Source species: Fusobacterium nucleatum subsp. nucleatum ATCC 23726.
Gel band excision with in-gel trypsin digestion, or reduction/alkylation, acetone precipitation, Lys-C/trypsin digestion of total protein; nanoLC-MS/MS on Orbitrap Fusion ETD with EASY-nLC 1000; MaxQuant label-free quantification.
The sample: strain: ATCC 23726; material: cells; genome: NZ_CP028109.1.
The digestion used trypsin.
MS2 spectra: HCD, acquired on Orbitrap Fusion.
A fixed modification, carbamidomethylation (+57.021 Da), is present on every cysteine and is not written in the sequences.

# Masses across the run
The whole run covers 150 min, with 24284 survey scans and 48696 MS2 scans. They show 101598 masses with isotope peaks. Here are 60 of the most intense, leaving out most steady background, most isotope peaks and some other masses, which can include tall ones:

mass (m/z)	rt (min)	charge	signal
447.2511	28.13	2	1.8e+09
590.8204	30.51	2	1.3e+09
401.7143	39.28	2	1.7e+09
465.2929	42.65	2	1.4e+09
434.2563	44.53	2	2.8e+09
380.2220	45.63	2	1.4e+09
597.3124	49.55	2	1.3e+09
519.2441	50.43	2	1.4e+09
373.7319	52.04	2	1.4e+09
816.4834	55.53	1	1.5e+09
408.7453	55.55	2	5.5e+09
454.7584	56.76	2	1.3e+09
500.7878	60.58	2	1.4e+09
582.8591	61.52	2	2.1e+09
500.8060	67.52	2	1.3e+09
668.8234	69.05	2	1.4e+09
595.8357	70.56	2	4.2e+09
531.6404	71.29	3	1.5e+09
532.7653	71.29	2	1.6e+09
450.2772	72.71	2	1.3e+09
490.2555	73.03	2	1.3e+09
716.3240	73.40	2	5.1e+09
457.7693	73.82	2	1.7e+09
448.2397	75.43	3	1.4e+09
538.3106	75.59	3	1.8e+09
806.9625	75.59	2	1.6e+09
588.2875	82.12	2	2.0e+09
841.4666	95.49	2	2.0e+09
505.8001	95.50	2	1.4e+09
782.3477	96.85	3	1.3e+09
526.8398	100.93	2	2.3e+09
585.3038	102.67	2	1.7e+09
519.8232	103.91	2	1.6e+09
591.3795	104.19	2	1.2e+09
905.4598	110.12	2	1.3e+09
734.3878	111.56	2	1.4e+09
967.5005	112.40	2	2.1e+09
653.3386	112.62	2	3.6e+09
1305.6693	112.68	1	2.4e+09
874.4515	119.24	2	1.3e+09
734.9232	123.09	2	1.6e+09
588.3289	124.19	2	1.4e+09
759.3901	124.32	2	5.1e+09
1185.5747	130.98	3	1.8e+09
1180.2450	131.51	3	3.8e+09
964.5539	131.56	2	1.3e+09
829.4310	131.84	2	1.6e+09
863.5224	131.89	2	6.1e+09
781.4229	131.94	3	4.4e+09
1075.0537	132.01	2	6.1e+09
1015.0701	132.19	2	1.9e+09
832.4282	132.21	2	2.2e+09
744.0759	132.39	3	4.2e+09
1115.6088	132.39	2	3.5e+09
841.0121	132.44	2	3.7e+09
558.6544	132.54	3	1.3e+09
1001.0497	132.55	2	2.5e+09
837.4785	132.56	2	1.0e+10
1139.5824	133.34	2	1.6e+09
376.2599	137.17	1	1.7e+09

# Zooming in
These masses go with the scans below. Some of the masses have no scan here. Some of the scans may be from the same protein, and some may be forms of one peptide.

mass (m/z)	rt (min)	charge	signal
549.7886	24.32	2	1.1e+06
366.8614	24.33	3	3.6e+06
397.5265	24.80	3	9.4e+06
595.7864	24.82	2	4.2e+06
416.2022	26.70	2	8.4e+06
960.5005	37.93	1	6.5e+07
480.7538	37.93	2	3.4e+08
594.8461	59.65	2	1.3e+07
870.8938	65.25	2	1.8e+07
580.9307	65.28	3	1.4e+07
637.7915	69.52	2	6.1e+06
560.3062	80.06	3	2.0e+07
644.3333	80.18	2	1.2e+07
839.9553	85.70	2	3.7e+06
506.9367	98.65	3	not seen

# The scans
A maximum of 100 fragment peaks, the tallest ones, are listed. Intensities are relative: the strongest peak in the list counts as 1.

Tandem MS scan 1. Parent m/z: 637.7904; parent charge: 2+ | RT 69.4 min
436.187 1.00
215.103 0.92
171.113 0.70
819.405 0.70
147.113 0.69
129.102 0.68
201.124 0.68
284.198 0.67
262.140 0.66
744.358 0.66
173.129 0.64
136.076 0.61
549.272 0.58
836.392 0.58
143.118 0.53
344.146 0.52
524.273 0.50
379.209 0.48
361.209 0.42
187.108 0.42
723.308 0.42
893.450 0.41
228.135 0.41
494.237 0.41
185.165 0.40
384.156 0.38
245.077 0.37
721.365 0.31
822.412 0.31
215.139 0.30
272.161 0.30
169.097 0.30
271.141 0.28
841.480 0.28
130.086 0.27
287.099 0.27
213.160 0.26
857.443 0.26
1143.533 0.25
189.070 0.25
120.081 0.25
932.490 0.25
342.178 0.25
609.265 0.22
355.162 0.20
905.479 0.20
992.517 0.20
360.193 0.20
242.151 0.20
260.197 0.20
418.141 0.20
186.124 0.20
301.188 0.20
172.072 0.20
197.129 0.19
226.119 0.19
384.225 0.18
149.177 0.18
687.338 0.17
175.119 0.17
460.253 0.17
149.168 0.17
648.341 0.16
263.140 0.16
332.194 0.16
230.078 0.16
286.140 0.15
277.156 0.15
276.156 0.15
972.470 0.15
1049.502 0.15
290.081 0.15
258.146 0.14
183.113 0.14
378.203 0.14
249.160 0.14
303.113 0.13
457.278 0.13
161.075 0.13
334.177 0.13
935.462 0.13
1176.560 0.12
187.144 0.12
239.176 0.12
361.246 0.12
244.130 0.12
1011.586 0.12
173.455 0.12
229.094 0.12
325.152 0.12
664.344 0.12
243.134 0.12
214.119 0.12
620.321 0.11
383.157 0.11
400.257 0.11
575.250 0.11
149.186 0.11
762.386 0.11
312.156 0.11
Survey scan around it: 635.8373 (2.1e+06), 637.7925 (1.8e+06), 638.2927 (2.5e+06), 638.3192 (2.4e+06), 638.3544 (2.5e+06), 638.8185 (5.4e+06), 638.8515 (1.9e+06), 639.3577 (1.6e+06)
Possible identities:
#1 MGNDLGYYVDK	0.99
From: DUF4132 domain-containing protein (HMPREF0397_1478, D5RE43)
Fragment matches:
  147.113 y_1 +K
  262.140 y_2 +D
  361.209 y_3 +V
  524.273 y_4 +Y
  687.338 y_5 +Y
  744.358 y_6 +G
  857.443 y_7 +L
  972.470 y_8 +D
  1143.533 y_10 +GN
  189.070 b_2 +MG
  303.113 b_3 +N
  418.141 b_4 +D
  129.102 y_1-H2O
  130.086 y_1-NH3
  244.130 y_2-H2O
  161.075 a_2
  136.076 imm. Y
Likely also present: VDELGNVICEK (2+), giving b_2 215.103, y_2 276.156, b_3 344.146, y_3 436.187, y_4 549.272, y_5 648.341, y_6 762.386, y_7 819.405, y_8 932.490, y_10 1176.560

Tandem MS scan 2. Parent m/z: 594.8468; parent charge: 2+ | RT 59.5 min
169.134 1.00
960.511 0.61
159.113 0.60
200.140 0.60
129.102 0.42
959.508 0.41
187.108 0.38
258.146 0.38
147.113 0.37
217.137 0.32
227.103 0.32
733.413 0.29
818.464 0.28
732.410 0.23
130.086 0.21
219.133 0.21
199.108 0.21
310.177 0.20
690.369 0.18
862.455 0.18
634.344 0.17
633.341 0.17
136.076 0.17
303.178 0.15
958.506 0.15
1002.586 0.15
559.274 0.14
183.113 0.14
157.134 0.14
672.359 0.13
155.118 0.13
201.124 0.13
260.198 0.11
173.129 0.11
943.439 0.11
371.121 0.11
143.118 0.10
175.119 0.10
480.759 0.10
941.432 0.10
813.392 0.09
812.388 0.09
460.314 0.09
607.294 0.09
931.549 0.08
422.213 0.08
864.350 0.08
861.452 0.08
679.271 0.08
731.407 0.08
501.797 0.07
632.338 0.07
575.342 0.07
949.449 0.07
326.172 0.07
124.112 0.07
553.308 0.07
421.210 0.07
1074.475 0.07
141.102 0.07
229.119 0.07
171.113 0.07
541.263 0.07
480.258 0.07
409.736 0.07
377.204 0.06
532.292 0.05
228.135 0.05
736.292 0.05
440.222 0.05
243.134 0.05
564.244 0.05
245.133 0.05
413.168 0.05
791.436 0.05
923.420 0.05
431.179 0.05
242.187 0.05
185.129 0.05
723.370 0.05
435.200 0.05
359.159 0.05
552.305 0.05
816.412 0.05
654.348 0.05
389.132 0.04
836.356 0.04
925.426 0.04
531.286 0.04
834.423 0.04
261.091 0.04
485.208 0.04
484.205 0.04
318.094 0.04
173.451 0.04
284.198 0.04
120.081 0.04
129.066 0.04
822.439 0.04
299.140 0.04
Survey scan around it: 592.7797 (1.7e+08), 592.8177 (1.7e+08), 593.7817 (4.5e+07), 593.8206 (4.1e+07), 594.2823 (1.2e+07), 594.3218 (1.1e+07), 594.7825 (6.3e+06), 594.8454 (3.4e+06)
Possible identities:
#1 SVAIKDDSLLK	0.99
From: DUF4132 domain-containing protein (HMPREF0397_1478, D5RE43)
Fragment matches:
  147.113 y_1 +K
  260.198 y_2 +L
  460.314 y_4 +SL
  575.342 y_5 +D
  690.369 y_6 +D
  818.464 y_7 +K
  409.736 y_7++
  931.549 y_8 +I
  1002.586 y_9 +A
  501.797 y_9++
  187.108 b_2 +SV
  258.146 b_3 +A
  816.412 b_8
  129.102 y_1-H2O
  130.086 y_1-NH3
  242.187 y_2-H2O
  672.359 y_6-H2O
  159.113 a_2
  284.198 int. VAI
  318.094 int. DDS
  359.159 int. KDD
  431.179 int. DDSL

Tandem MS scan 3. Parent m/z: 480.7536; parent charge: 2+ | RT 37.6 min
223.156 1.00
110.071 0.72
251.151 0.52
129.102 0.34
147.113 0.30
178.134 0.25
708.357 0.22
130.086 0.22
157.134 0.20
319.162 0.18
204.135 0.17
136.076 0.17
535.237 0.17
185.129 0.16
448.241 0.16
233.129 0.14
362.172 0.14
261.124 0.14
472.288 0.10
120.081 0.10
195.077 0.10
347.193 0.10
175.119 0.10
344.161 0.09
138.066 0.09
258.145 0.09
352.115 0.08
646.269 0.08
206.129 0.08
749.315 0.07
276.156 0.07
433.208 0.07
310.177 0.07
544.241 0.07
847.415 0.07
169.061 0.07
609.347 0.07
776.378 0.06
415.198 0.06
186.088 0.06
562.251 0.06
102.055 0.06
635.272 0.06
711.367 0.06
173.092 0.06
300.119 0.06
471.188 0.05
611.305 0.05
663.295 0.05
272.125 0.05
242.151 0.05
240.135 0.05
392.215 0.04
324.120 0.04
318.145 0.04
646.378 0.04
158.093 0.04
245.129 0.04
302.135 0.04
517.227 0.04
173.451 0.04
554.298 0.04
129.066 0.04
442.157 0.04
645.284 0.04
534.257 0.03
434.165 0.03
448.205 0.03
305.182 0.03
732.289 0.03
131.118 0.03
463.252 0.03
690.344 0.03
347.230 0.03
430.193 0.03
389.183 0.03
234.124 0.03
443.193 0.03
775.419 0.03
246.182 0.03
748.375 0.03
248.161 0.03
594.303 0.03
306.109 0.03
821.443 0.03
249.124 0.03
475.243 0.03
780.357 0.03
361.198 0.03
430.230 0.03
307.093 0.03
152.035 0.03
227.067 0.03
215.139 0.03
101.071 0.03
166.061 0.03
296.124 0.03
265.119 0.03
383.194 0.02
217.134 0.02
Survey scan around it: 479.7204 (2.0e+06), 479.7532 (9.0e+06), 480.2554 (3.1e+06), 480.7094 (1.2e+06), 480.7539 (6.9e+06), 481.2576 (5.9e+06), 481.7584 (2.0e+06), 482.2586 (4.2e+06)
Possible identities:
#1 IALQSEDGK	0.99
From: Efflux transporter, RND family, MFP subunit (HMPREF0397_1343, D5RDQ8) (or a close relative)
Fragment matches:
  147.113 y_1 +K
  204.135 y_2 +G
  319.162 y_3 +D
  448.205 y_4 +E
  535.237 y_5 +S
  663.295 y_6 +Q
  776.378 y_7 +L
  847.415 y_8 +A
  185.129 b_2 +IA
  129.102 y_1-H2O
  130.086 y_1-NH3
  302.135 y_3-NH3
  430.193 y_4-H2O
  517.227 y_5-H2O
  645.284 y_6-H2O
  646.269 y_6-NH3
  157.134 a_2
  101.071 imm. Q
  102.055 imm. E

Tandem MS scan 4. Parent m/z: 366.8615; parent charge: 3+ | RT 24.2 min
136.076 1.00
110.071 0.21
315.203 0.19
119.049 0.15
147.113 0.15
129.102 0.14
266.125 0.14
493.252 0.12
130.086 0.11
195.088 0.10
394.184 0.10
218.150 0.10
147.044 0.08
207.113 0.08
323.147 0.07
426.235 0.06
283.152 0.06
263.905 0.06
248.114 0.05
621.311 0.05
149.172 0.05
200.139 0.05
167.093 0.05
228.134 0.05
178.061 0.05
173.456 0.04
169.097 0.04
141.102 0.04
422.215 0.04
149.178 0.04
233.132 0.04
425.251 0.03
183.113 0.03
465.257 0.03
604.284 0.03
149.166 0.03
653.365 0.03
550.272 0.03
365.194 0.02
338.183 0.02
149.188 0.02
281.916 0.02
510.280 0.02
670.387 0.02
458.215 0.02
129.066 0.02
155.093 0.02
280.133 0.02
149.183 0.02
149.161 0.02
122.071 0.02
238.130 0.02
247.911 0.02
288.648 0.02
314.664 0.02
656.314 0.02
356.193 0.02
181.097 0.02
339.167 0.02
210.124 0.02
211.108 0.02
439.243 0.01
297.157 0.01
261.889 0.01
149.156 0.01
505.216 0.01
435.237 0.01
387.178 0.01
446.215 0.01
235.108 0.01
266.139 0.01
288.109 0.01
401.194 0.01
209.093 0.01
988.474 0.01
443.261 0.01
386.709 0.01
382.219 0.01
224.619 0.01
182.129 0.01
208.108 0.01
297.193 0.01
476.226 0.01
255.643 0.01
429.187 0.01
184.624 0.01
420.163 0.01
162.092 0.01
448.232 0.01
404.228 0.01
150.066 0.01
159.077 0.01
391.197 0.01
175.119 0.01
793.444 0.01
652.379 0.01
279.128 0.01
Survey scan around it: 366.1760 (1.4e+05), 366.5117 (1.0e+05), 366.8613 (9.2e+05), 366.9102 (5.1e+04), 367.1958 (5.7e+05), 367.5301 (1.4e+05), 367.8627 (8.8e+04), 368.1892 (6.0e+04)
Possible identities:
#1 YAGHQVQPAK	0.99
From: DUF4132 domain-containing protein (HMPREF0397_1478, D5RE43)
Fragment matches:
  147.113 y_1 +K
  218.150 y_2 +A
  315.203 y_3 +P
  443.261 y_4 +Q
  670.387 y_6 +QV
  404.228 y_7++ +H
  235.108 b_2 +YA
  429.187 b_4 +GH
  279.128 b_5++ +Q
  656.314 b_6 +V
  129.102 y_1-H2O
  130.086 y_1-NH3
  200.139 y_2-H2O
  297.193 y_3-H2O
  425.251 y_4-H2O
  426.235 y_4-NH3
  653.365 y_6-NH3
  207.113 a_2
  401.194 a_4
  129.066 int. AG
  141.102 int. PA-CO
  167.093 int. GH-CO
  169.097 int. PA
  195.088 int. GH
  228.134 int. QV
  238.130 int. HQ-CO
  266.125 int. HQ
  297.157 int. QPA
  323.147 int. GHQ
  356.193 int. QVQ
  365.194 int. HQV
  394.184 int. AGHQ
  422.215 int. GHQV
  493.252 int. HQVQ
  110.071 imm. H
  136.076 imm. Y

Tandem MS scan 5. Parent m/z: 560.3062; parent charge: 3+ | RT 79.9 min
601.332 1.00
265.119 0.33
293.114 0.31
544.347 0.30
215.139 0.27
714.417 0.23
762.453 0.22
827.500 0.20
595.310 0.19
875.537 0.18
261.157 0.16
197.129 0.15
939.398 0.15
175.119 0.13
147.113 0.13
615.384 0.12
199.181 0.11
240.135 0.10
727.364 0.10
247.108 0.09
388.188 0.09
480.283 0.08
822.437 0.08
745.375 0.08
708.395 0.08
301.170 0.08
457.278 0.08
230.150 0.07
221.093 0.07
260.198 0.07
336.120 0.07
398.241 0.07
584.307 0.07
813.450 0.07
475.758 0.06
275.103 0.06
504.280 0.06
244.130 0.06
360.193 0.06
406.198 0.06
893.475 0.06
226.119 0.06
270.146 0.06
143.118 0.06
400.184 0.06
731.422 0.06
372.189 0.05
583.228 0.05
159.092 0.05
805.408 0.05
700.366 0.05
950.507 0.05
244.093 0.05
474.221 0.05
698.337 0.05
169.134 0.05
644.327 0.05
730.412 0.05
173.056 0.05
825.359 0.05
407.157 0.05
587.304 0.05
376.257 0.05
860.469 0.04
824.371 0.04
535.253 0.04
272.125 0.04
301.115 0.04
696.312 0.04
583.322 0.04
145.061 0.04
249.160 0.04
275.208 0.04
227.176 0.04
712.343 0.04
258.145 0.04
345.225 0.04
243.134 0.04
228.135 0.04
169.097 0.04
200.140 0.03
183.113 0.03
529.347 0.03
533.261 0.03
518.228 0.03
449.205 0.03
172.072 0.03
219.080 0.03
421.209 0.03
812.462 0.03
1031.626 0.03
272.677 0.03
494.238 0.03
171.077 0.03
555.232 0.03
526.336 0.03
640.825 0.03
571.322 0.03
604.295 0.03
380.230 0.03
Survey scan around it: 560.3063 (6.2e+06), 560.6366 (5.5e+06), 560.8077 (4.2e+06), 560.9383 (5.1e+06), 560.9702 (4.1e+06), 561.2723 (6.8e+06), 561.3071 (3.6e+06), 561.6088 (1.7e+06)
Possible identities:
#1 KTDEIGTLNLNGYIK	0.90
From: Efflux transporter, RND family, MFP subunit (HMPREF0397_1343, D5RDQ8)
Fragment matches:
  147.113 y_1 +K
  260.198 y_2 +I
  480.283 y_4 +GY
  230.150 b_2 +KT
  474.221 b_4 +DE
  587.304 b_5 +I
  644.327 b_6 +G
  745.375 b_7 +T
  727.364 b_7-H2O
Likely also present: EIYGADGVIFAPATKK (3+), giving b_2 243.134, y_2 275.208, y_3 376.257, b_3 406.198, y_5 544.347, y_6 615.384, y_7 762.453, y_8 875.537, y_10 1031.626

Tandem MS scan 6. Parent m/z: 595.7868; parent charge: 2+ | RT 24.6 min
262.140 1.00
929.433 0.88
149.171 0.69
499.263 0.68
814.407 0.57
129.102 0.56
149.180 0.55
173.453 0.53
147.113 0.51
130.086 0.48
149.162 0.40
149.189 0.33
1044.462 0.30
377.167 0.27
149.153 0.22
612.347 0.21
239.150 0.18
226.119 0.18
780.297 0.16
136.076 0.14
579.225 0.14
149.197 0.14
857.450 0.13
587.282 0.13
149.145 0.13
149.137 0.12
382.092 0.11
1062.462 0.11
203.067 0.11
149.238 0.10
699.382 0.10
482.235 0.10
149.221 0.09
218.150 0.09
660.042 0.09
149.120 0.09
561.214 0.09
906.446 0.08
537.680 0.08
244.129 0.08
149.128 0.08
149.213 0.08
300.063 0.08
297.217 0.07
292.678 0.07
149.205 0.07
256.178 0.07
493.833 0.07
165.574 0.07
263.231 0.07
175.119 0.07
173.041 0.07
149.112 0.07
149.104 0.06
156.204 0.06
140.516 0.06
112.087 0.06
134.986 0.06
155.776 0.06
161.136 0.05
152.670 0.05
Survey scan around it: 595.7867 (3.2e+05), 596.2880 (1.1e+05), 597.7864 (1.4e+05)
Possible identities:
#1 VRQDISDDDK	0.99
From: Efflux transporter, RND family, MFP subunit (HMPREF0397_1343, D5RDQ8)
Fragment matches:
  147.113 y_1 +K
  262.140 y_2 +D
  377.167 y_3 +D
  579.225 y_5 +SD
  256.178 b_2 +VR
  499.263 b_4 +QD
  612.347 b_5 +I
  699.382 b_6 +S
  814.407 b_7 +D
  929.433 b_8 +D
  1044.462 b_9 +D
  129.102 y_1-H2O
  130.086 y_1-NH3
  244.129 y_2-H2O
  561.214 y_5-H2O
  239.150 b_2-NH3
  482.235 b_4-NH3
  203.067 int. SD
  112.087 imm. R-NH3

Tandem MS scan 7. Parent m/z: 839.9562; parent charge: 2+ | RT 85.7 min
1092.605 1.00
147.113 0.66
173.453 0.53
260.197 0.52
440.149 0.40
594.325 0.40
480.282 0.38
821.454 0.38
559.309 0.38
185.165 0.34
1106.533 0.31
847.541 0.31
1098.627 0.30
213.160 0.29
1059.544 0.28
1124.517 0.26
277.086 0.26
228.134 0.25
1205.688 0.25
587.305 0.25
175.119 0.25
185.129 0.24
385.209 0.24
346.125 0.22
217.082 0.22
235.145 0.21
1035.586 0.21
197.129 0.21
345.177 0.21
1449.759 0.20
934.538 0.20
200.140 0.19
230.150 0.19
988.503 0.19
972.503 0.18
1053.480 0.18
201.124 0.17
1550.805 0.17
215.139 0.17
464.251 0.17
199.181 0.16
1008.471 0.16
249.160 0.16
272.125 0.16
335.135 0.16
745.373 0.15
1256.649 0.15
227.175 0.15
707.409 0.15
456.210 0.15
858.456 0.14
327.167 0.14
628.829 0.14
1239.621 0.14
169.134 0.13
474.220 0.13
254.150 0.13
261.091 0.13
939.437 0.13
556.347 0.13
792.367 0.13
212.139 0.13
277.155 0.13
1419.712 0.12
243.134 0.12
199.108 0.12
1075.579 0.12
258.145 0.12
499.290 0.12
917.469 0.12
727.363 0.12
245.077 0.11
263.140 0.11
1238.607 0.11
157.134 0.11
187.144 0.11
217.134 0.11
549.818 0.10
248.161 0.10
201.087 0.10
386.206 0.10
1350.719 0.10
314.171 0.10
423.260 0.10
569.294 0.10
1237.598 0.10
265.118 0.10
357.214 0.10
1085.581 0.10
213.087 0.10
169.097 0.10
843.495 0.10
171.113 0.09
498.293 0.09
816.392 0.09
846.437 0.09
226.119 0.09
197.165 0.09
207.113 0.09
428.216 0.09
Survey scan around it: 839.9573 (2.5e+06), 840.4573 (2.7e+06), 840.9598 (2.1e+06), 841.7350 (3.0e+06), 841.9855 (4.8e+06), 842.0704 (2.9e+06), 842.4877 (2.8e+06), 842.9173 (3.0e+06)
The same neutral mass as scan 5, in a different charge state, but 6 min later. Shared peaks include scan 5's b_2, b_4, b_5, b_7, y_1, y_2 and y_4.
Possible identities:
#1 KTDEIGTLNLNGYIK	0.99
From: Efflux transporter, RND family, MFP subunit (HMPREF0397_1343, D5RDQ8)
Fragment matches:
  147.113 y_1 +K
  260.197 y_2 +I
  423.260 y_3 +Y
  480.282 y_4 +G
  594.325 y_5 +N
  707.409 y_6 +L
  821.454 y_7 +N
  934.538 y_8 +L
  1035.586 y_9 +T
  1092.605 y_10 +G
  1205.688 y_11 +I
  1449.759 y_13 +DE
  1550.805 y_14 +T
  230.150 b_2 +KT
  345.177 b_3 +D
  474.220 b_4 +E
  587.305 b_5 +I
  745.373 b_7 +GT
  858.456 b_8 +L
  972.503 b_9 +N
  1085.581 b_10 +L
  1256.649 b_12 +NG
  628.829 b_12++
  1419.712 b_13 +Y
  1075.579 y_10-NH3
  212.139 b_2-H2O
  327.167 b_3-H2O
  456.210 b_4-H2O
  569.294 b_5-H2O
  727.363 b_7-H2O
  1239.621 b_12-NH3
  559.309 a_5
  335.135 int. NGY
  346.125 int. TDE
  386.206 int. GTLN

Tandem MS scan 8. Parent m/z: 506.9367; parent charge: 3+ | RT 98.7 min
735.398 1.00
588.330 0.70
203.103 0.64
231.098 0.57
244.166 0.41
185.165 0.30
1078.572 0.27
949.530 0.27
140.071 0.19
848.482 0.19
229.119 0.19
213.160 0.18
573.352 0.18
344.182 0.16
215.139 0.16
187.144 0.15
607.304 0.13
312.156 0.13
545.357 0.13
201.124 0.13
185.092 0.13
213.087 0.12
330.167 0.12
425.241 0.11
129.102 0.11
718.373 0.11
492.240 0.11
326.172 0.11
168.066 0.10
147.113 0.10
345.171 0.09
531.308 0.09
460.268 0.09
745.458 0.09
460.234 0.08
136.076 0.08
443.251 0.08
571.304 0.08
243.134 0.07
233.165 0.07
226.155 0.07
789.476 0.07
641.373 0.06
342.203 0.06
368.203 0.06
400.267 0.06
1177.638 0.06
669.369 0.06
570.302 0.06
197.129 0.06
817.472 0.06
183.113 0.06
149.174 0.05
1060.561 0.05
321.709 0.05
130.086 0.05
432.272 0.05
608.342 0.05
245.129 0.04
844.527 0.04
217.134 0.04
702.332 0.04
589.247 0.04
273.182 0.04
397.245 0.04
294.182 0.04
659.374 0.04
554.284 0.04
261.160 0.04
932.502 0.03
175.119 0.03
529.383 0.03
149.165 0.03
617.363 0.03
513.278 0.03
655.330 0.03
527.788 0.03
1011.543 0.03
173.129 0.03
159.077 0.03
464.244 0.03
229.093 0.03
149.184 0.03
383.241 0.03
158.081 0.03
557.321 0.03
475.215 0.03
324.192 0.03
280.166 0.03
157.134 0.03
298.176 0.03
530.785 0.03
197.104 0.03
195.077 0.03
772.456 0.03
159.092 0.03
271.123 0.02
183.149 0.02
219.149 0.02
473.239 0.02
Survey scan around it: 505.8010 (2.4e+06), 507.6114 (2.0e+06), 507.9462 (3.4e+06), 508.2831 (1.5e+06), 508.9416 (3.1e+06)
Possible identities:
#1 GRVFLPFIDDDPK	0.90
From: DUF4132 domain-containing protein (HMPREF0397_1478, D5RE43)
Fragment matches:
  147.113 y_1 +K
  244.166 y_2 +P
  589.247 y_5 +DDD
  702.332 y_6 +I
  460.268 b_4
  573.352 b_5 +L
  817.472 b_7 +PF
  129.102 y_1-H2O
  130.086 y_1-NH3
  226.155 y_2-H2O
  197.104 b_2-NH3
  432.272 a_4
  545.357 a_5
  789.476 a_7
Likely also present: TEIVETIFGMRPK (3+), giving b_2 231.098, b_3 344.182, y_3 400.267, b_4 443.251, y_4 531.308, y_5 588.330, y_6 735.398, y_7 848.482, y_8 949.530, y_9 1078.572, y_10 1177.638

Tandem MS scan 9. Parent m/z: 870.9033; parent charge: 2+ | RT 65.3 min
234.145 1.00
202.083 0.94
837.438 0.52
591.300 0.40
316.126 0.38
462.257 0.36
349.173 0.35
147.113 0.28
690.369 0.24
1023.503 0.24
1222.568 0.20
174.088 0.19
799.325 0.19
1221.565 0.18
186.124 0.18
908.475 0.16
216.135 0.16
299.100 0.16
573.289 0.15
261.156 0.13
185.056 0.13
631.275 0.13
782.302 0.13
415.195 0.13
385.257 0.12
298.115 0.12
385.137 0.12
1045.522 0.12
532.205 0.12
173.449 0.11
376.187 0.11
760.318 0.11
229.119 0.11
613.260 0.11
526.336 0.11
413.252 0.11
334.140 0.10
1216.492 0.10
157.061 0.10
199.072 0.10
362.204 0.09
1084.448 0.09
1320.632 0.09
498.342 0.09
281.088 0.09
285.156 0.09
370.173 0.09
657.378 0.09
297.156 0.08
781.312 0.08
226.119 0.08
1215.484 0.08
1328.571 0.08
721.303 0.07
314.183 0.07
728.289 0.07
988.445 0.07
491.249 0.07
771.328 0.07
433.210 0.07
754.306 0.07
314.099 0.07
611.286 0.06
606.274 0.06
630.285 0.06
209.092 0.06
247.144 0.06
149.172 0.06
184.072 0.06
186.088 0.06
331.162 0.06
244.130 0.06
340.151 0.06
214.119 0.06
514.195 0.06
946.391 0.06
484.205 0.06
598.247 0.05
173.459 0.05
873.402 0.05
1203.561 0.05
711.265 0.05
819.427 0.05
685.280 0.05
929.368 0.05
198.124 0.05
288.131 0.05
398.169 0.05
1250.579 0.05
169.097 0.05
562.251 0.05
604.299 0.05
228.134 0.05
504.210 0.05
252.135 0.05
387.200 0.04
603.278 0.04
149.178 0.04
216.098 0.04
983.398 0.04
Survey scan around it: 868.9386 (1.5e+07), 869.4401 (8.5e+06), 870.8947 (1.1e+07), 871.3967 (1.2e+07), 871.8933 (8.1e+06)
Possible identities:
#1 KGQVLMTFDDDETNK	0.90
From: Efflux transporter, RND family, MFP subunit (HMPREF0397_1343, D5RDQ8)
Fragment matches:
  147.113 y_1 +K
  261.156 y_2 +N
  362.204 y_3 +T
  491.249 y_4 +E
  606.274 y_5 +D
  721.303 y_6 +D
  983.398 y_8 +FD
  1084.448 y_9 +T
  1215.484 y_10 +M
  1328.571 y_11 +L
  186.124 b_2 +KG
  314.183 b_3 +Q
  413.252 b_4 +V
  526.336 b_5 +L
  657.378 b_6 +M
  1250.579 b_11
  244.130 y_2-NH3
  169.097 b_2-NH3
  297.156 b_3-NH3
  385.257 a_4
  498.342 a_5
  1216.492 y_10 13C

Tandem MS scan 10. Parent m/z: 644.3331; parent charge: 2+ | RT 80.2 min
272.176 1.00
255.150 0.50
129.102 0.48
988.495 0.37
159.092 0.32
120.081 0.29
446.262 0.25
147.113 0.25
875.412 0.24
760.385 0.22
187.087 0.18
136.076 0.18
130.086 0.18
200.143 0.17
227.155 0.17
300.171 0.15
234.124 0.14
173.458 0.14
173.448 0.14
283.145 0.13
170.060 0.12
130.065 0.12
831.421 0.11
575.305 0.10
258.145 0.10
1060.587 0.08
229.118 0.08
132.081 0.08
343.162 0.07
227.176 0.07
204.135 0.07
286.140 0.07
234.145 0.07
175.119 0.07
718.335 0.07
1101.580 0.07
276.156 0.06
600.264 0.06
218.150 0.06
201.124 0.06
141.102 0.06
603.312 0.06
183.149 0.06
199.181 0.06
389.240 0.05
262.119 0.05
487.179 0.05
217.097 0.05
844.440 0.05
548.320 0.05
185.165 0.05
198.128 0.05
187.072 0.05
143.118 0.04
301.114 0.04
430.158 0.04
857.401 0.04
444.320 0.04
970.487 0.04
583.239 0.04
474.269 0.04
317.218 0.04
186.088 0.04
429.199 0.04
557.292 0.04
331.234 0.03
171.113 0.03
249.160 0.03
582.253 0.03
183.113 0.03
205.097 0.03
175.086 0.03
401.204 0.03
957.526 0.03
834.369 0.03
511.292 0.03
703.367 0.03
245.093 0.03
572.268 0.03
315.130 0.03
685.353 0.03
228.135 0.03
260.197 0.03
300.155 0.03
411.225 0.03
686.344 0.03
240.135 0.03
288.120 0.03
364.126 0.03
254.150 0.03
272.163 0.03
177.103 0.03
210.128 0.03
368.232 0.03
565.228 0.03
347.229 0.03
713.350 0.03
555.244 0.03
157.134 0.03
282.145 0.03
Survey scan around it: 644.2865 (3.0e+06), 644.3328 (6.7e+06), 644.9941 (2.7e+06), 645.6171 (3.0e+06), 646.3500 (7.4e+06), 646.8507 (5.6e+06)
Possible identities:
#1 WIIDGQEGLEK	0.99
From: DUF4132 domain-containing protein (HMPREF0397_1478, D5RE43)
Fragment matches:
  147.113 y_1 +K
  276.156 y_2 +E
  389.240 y_3 +L
  446.262 y_4 +G
  575.305 y_5 +E
  703.367 y_6 +Q
  760.385 y_7 +G
  875.412 y_8 +D
  988.495 y_9 +I
  1101.580 y_10 +I
  300.171 b_2 +WI
  129.102 y_1-H2O
  130.086 y_1-NH3
  258.145 y_2-H2O
  557.292 y_5-H2O
  685.353 y_6-H2O
  857.401 y_8-H2O
  970.487 y_9-H2O
  272.176 a_2
  282.145 int. EGL-H2O
  286.140 int. IDG
  300.155 int. EGL
  301.114 int. DGQ
  315.130 int. GQE
  429.199 int. EGLE
  430.158 int. DGQE
  159.092 imm. W

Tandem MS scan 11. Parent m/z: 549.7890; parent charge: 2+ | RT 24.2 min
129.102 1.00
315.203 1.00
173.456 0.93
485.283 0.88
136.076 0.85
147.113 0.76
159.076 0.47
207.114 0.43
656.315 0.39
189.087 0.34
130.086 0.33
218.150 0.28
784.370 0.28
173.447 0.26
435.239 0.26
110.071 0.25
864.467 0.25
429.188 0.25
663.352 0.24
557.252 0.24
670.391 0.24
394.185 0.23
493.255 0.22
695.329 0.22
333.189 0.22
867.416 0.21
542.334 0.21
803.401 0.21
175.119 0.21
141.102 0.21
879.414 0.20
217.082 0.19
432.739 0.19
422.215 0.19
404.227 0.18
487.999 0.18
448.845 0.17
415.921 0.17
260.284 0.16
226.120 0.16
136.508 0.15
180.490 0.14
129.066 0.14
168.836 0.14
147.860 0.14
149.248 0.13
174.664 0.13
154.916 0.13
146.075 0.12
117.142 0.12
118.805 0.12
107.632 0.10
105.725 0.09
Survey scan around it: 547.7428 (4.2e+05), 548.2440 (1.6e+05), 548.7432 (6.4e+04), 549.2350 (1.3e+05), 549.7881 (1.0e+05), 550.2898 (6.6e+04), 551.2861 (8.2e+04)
The same neutral mass as scan 4, at another charge and at about the same time. Shared peaks include that scan's b_4, b_6, y_1, y_2, y_3, y_6 and y_7++.
Possible identities:
#1 YAGHQVQPAK	0.99
From: DUF4132 domain-containing protein (HMPREF0397_1478, D5RE43)
Fragment matches:
  147.113 y_1 +K
  218.150 y_2 +A
  315.203 y_3 +P
  542.334 y_5 +VQ
  670.391 y_6 +Q
  404.227 y_7++ +H
  864.467 y_8 +G
  432.739 y_8++
  429.188 b_4
  557.252 b_5 +Q
  656.315 b_6 +V
  784.370 b_7 +Q
  129.102 y_1-H2O
  130.086 y_1-NH3
  207.114 a_2
  394.185 int. AGHQ
  422.215 int. GHQV
  493.255 int. HQVQ
  110.071 imm. H
  136.076 imm. Y

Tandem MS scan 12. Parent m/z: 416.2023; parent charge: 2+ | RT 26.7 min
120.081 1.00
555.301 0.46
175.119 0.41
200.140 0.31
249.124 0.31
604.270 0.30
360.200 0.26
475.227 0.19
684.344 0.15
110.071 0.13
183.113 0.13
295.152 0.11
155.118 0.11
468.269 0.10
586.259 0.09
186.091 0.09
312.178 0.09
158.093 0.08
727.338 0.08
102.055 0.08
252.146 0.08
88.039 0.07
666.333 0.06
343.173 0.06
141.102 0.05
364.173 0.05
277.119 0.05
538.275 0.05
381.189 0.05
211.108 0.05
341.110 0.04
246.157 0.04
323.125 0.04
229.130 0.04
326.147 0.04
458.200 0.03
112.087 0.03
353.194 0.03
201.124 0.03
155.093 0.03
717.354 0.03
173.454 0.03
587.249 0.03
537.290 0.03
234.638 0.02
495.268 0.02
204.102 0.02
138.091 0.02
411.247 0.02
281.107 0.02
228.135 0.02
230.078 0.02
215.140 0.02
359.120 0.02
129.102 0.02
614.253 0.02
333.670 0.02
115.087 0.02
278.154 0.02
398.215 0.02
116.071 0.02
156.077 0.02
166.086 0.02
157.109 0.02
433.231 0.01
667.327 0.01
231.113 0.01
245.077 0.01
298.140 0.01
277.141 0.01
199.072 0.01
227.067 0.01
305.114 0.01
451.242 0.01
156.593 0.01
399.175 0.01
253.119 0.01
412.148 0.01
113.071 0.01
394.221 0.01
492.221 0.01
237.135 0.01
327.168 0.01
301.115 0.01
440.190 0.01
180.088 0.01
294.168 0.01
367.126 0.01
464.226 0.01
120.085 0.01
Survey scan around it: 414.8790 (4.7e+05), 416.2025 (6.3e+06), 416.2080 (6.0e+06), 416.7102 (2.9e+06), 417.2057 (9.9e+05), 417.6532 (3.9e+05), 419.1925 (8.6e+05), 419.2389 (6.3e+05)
Possible identities:
#1 NLEDNAR	0.99
From: Efflux transporter, RND family, MFP subunit (HMPREF0397_1343, D5RDQ8)
Fragment matches:
  175.119 y_1 +R
  246.157 y_2 +A
  360.200 y_3 +N
  475.227 y_4 +D
  604.270 y_5 +E
  717.354 y_6 +L
  228.135 b_2 +NL
  157.109 y_1-H2O
  158.093 y_1-NH3
  229.130 y_2-NH3
  343.173 y_3-NH3
  458.200 y_4-NH3
  586.259 y_5-H2O
  587.249 y_5-NH3
  211.108 b_2-NH3
  200.140 a_2
  301.115 int. DNA
  341.110 int. EDN-H2O
  359.120 int. EDN
  88.039 imm. D
  102.055 imm. E
  112.087 imm. R-NH3

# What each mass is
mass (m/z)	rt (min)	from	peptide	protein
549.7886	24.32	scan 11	YAGHQVQPAK	DUF4132 domain-containing protein (D5RE43)
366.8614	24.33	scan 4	YAGHQVQPAK	DUF4132 domain-containing protein (D5RE43)
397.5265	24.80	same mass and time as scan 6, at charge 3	VRQDISDDDK	Efflux transporter, RND family, MFP subunit (D5RDQ8)
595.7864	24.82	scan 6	VRQDISDDDK	Efflux transporter, RND family, MFP subunit (D5RDQ8)
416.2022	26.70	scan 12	NLEDNAR	Efflux transporter, RND family, MFP subunit (D5RDQ8)
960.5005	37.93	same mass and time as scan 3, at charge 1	IALQSEDGK	Efflux transporter, RND family, MFP subunit (D5RDQ8) (or a close relative)
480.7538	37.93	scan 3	IALQSEDGK	Efflux transporter, RND family, MFP subunit (D5RDQ8) (or a close relative)
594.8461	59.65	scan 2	SVAIKDDSLLK	DUF4132 domain-containing protein (D5RE43)
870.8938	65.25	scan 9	KGQVLMTFDDDETNK	Efflux transporter, RND family, MFP subunit (D5RDQ8)
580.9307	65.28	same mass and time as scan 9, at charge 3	KGQVLMTFDDDETNK	Efflux transporter, RND family, MFP subunit (D5RDQ8)
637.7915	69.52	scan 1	MGNDLGYYVDK	DUF4132 domain-containing protein (D5RE43)
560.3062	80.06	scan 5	KTDEIGTLNLNGYIK	Efflux transporter, RND family, MFP subunit (D5RDQ8)
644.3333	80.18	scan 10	WIIDGQEGLEK	DUF4132 domain-containing protein (D5RE43)
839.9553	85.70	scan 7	KTDEIGTLNLNGYIK	Efflux transporter, RND family, MFP subunit (D5RDQ8)
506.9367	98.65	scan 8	GRVFLPFIDDDPK	DUF4132 domain-containing protein (D5RE43)

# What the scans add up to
- Scans 1, 2, 4, 8, 10 and 11: 5 peptides of DUF4132 domain-containing protein (HMPREF0397_1478, D5RE43). These scans cover residues 1428-1438, 1447-1457, 1509-1518, 1528-1538 and 1681-1693 of its 1720 residues.
- Scans 3, 5, 6, 7, 9 and 12: 5 peptides of Efflux transporter, RND family, MFP subunit (HMPREF0397_1343, D5RDQ8). These scans cover residues 47-61, 89-103, 141-147, 223-232 and 293-301 of its 380 residues. 1 of the peptides could also come from a close relative.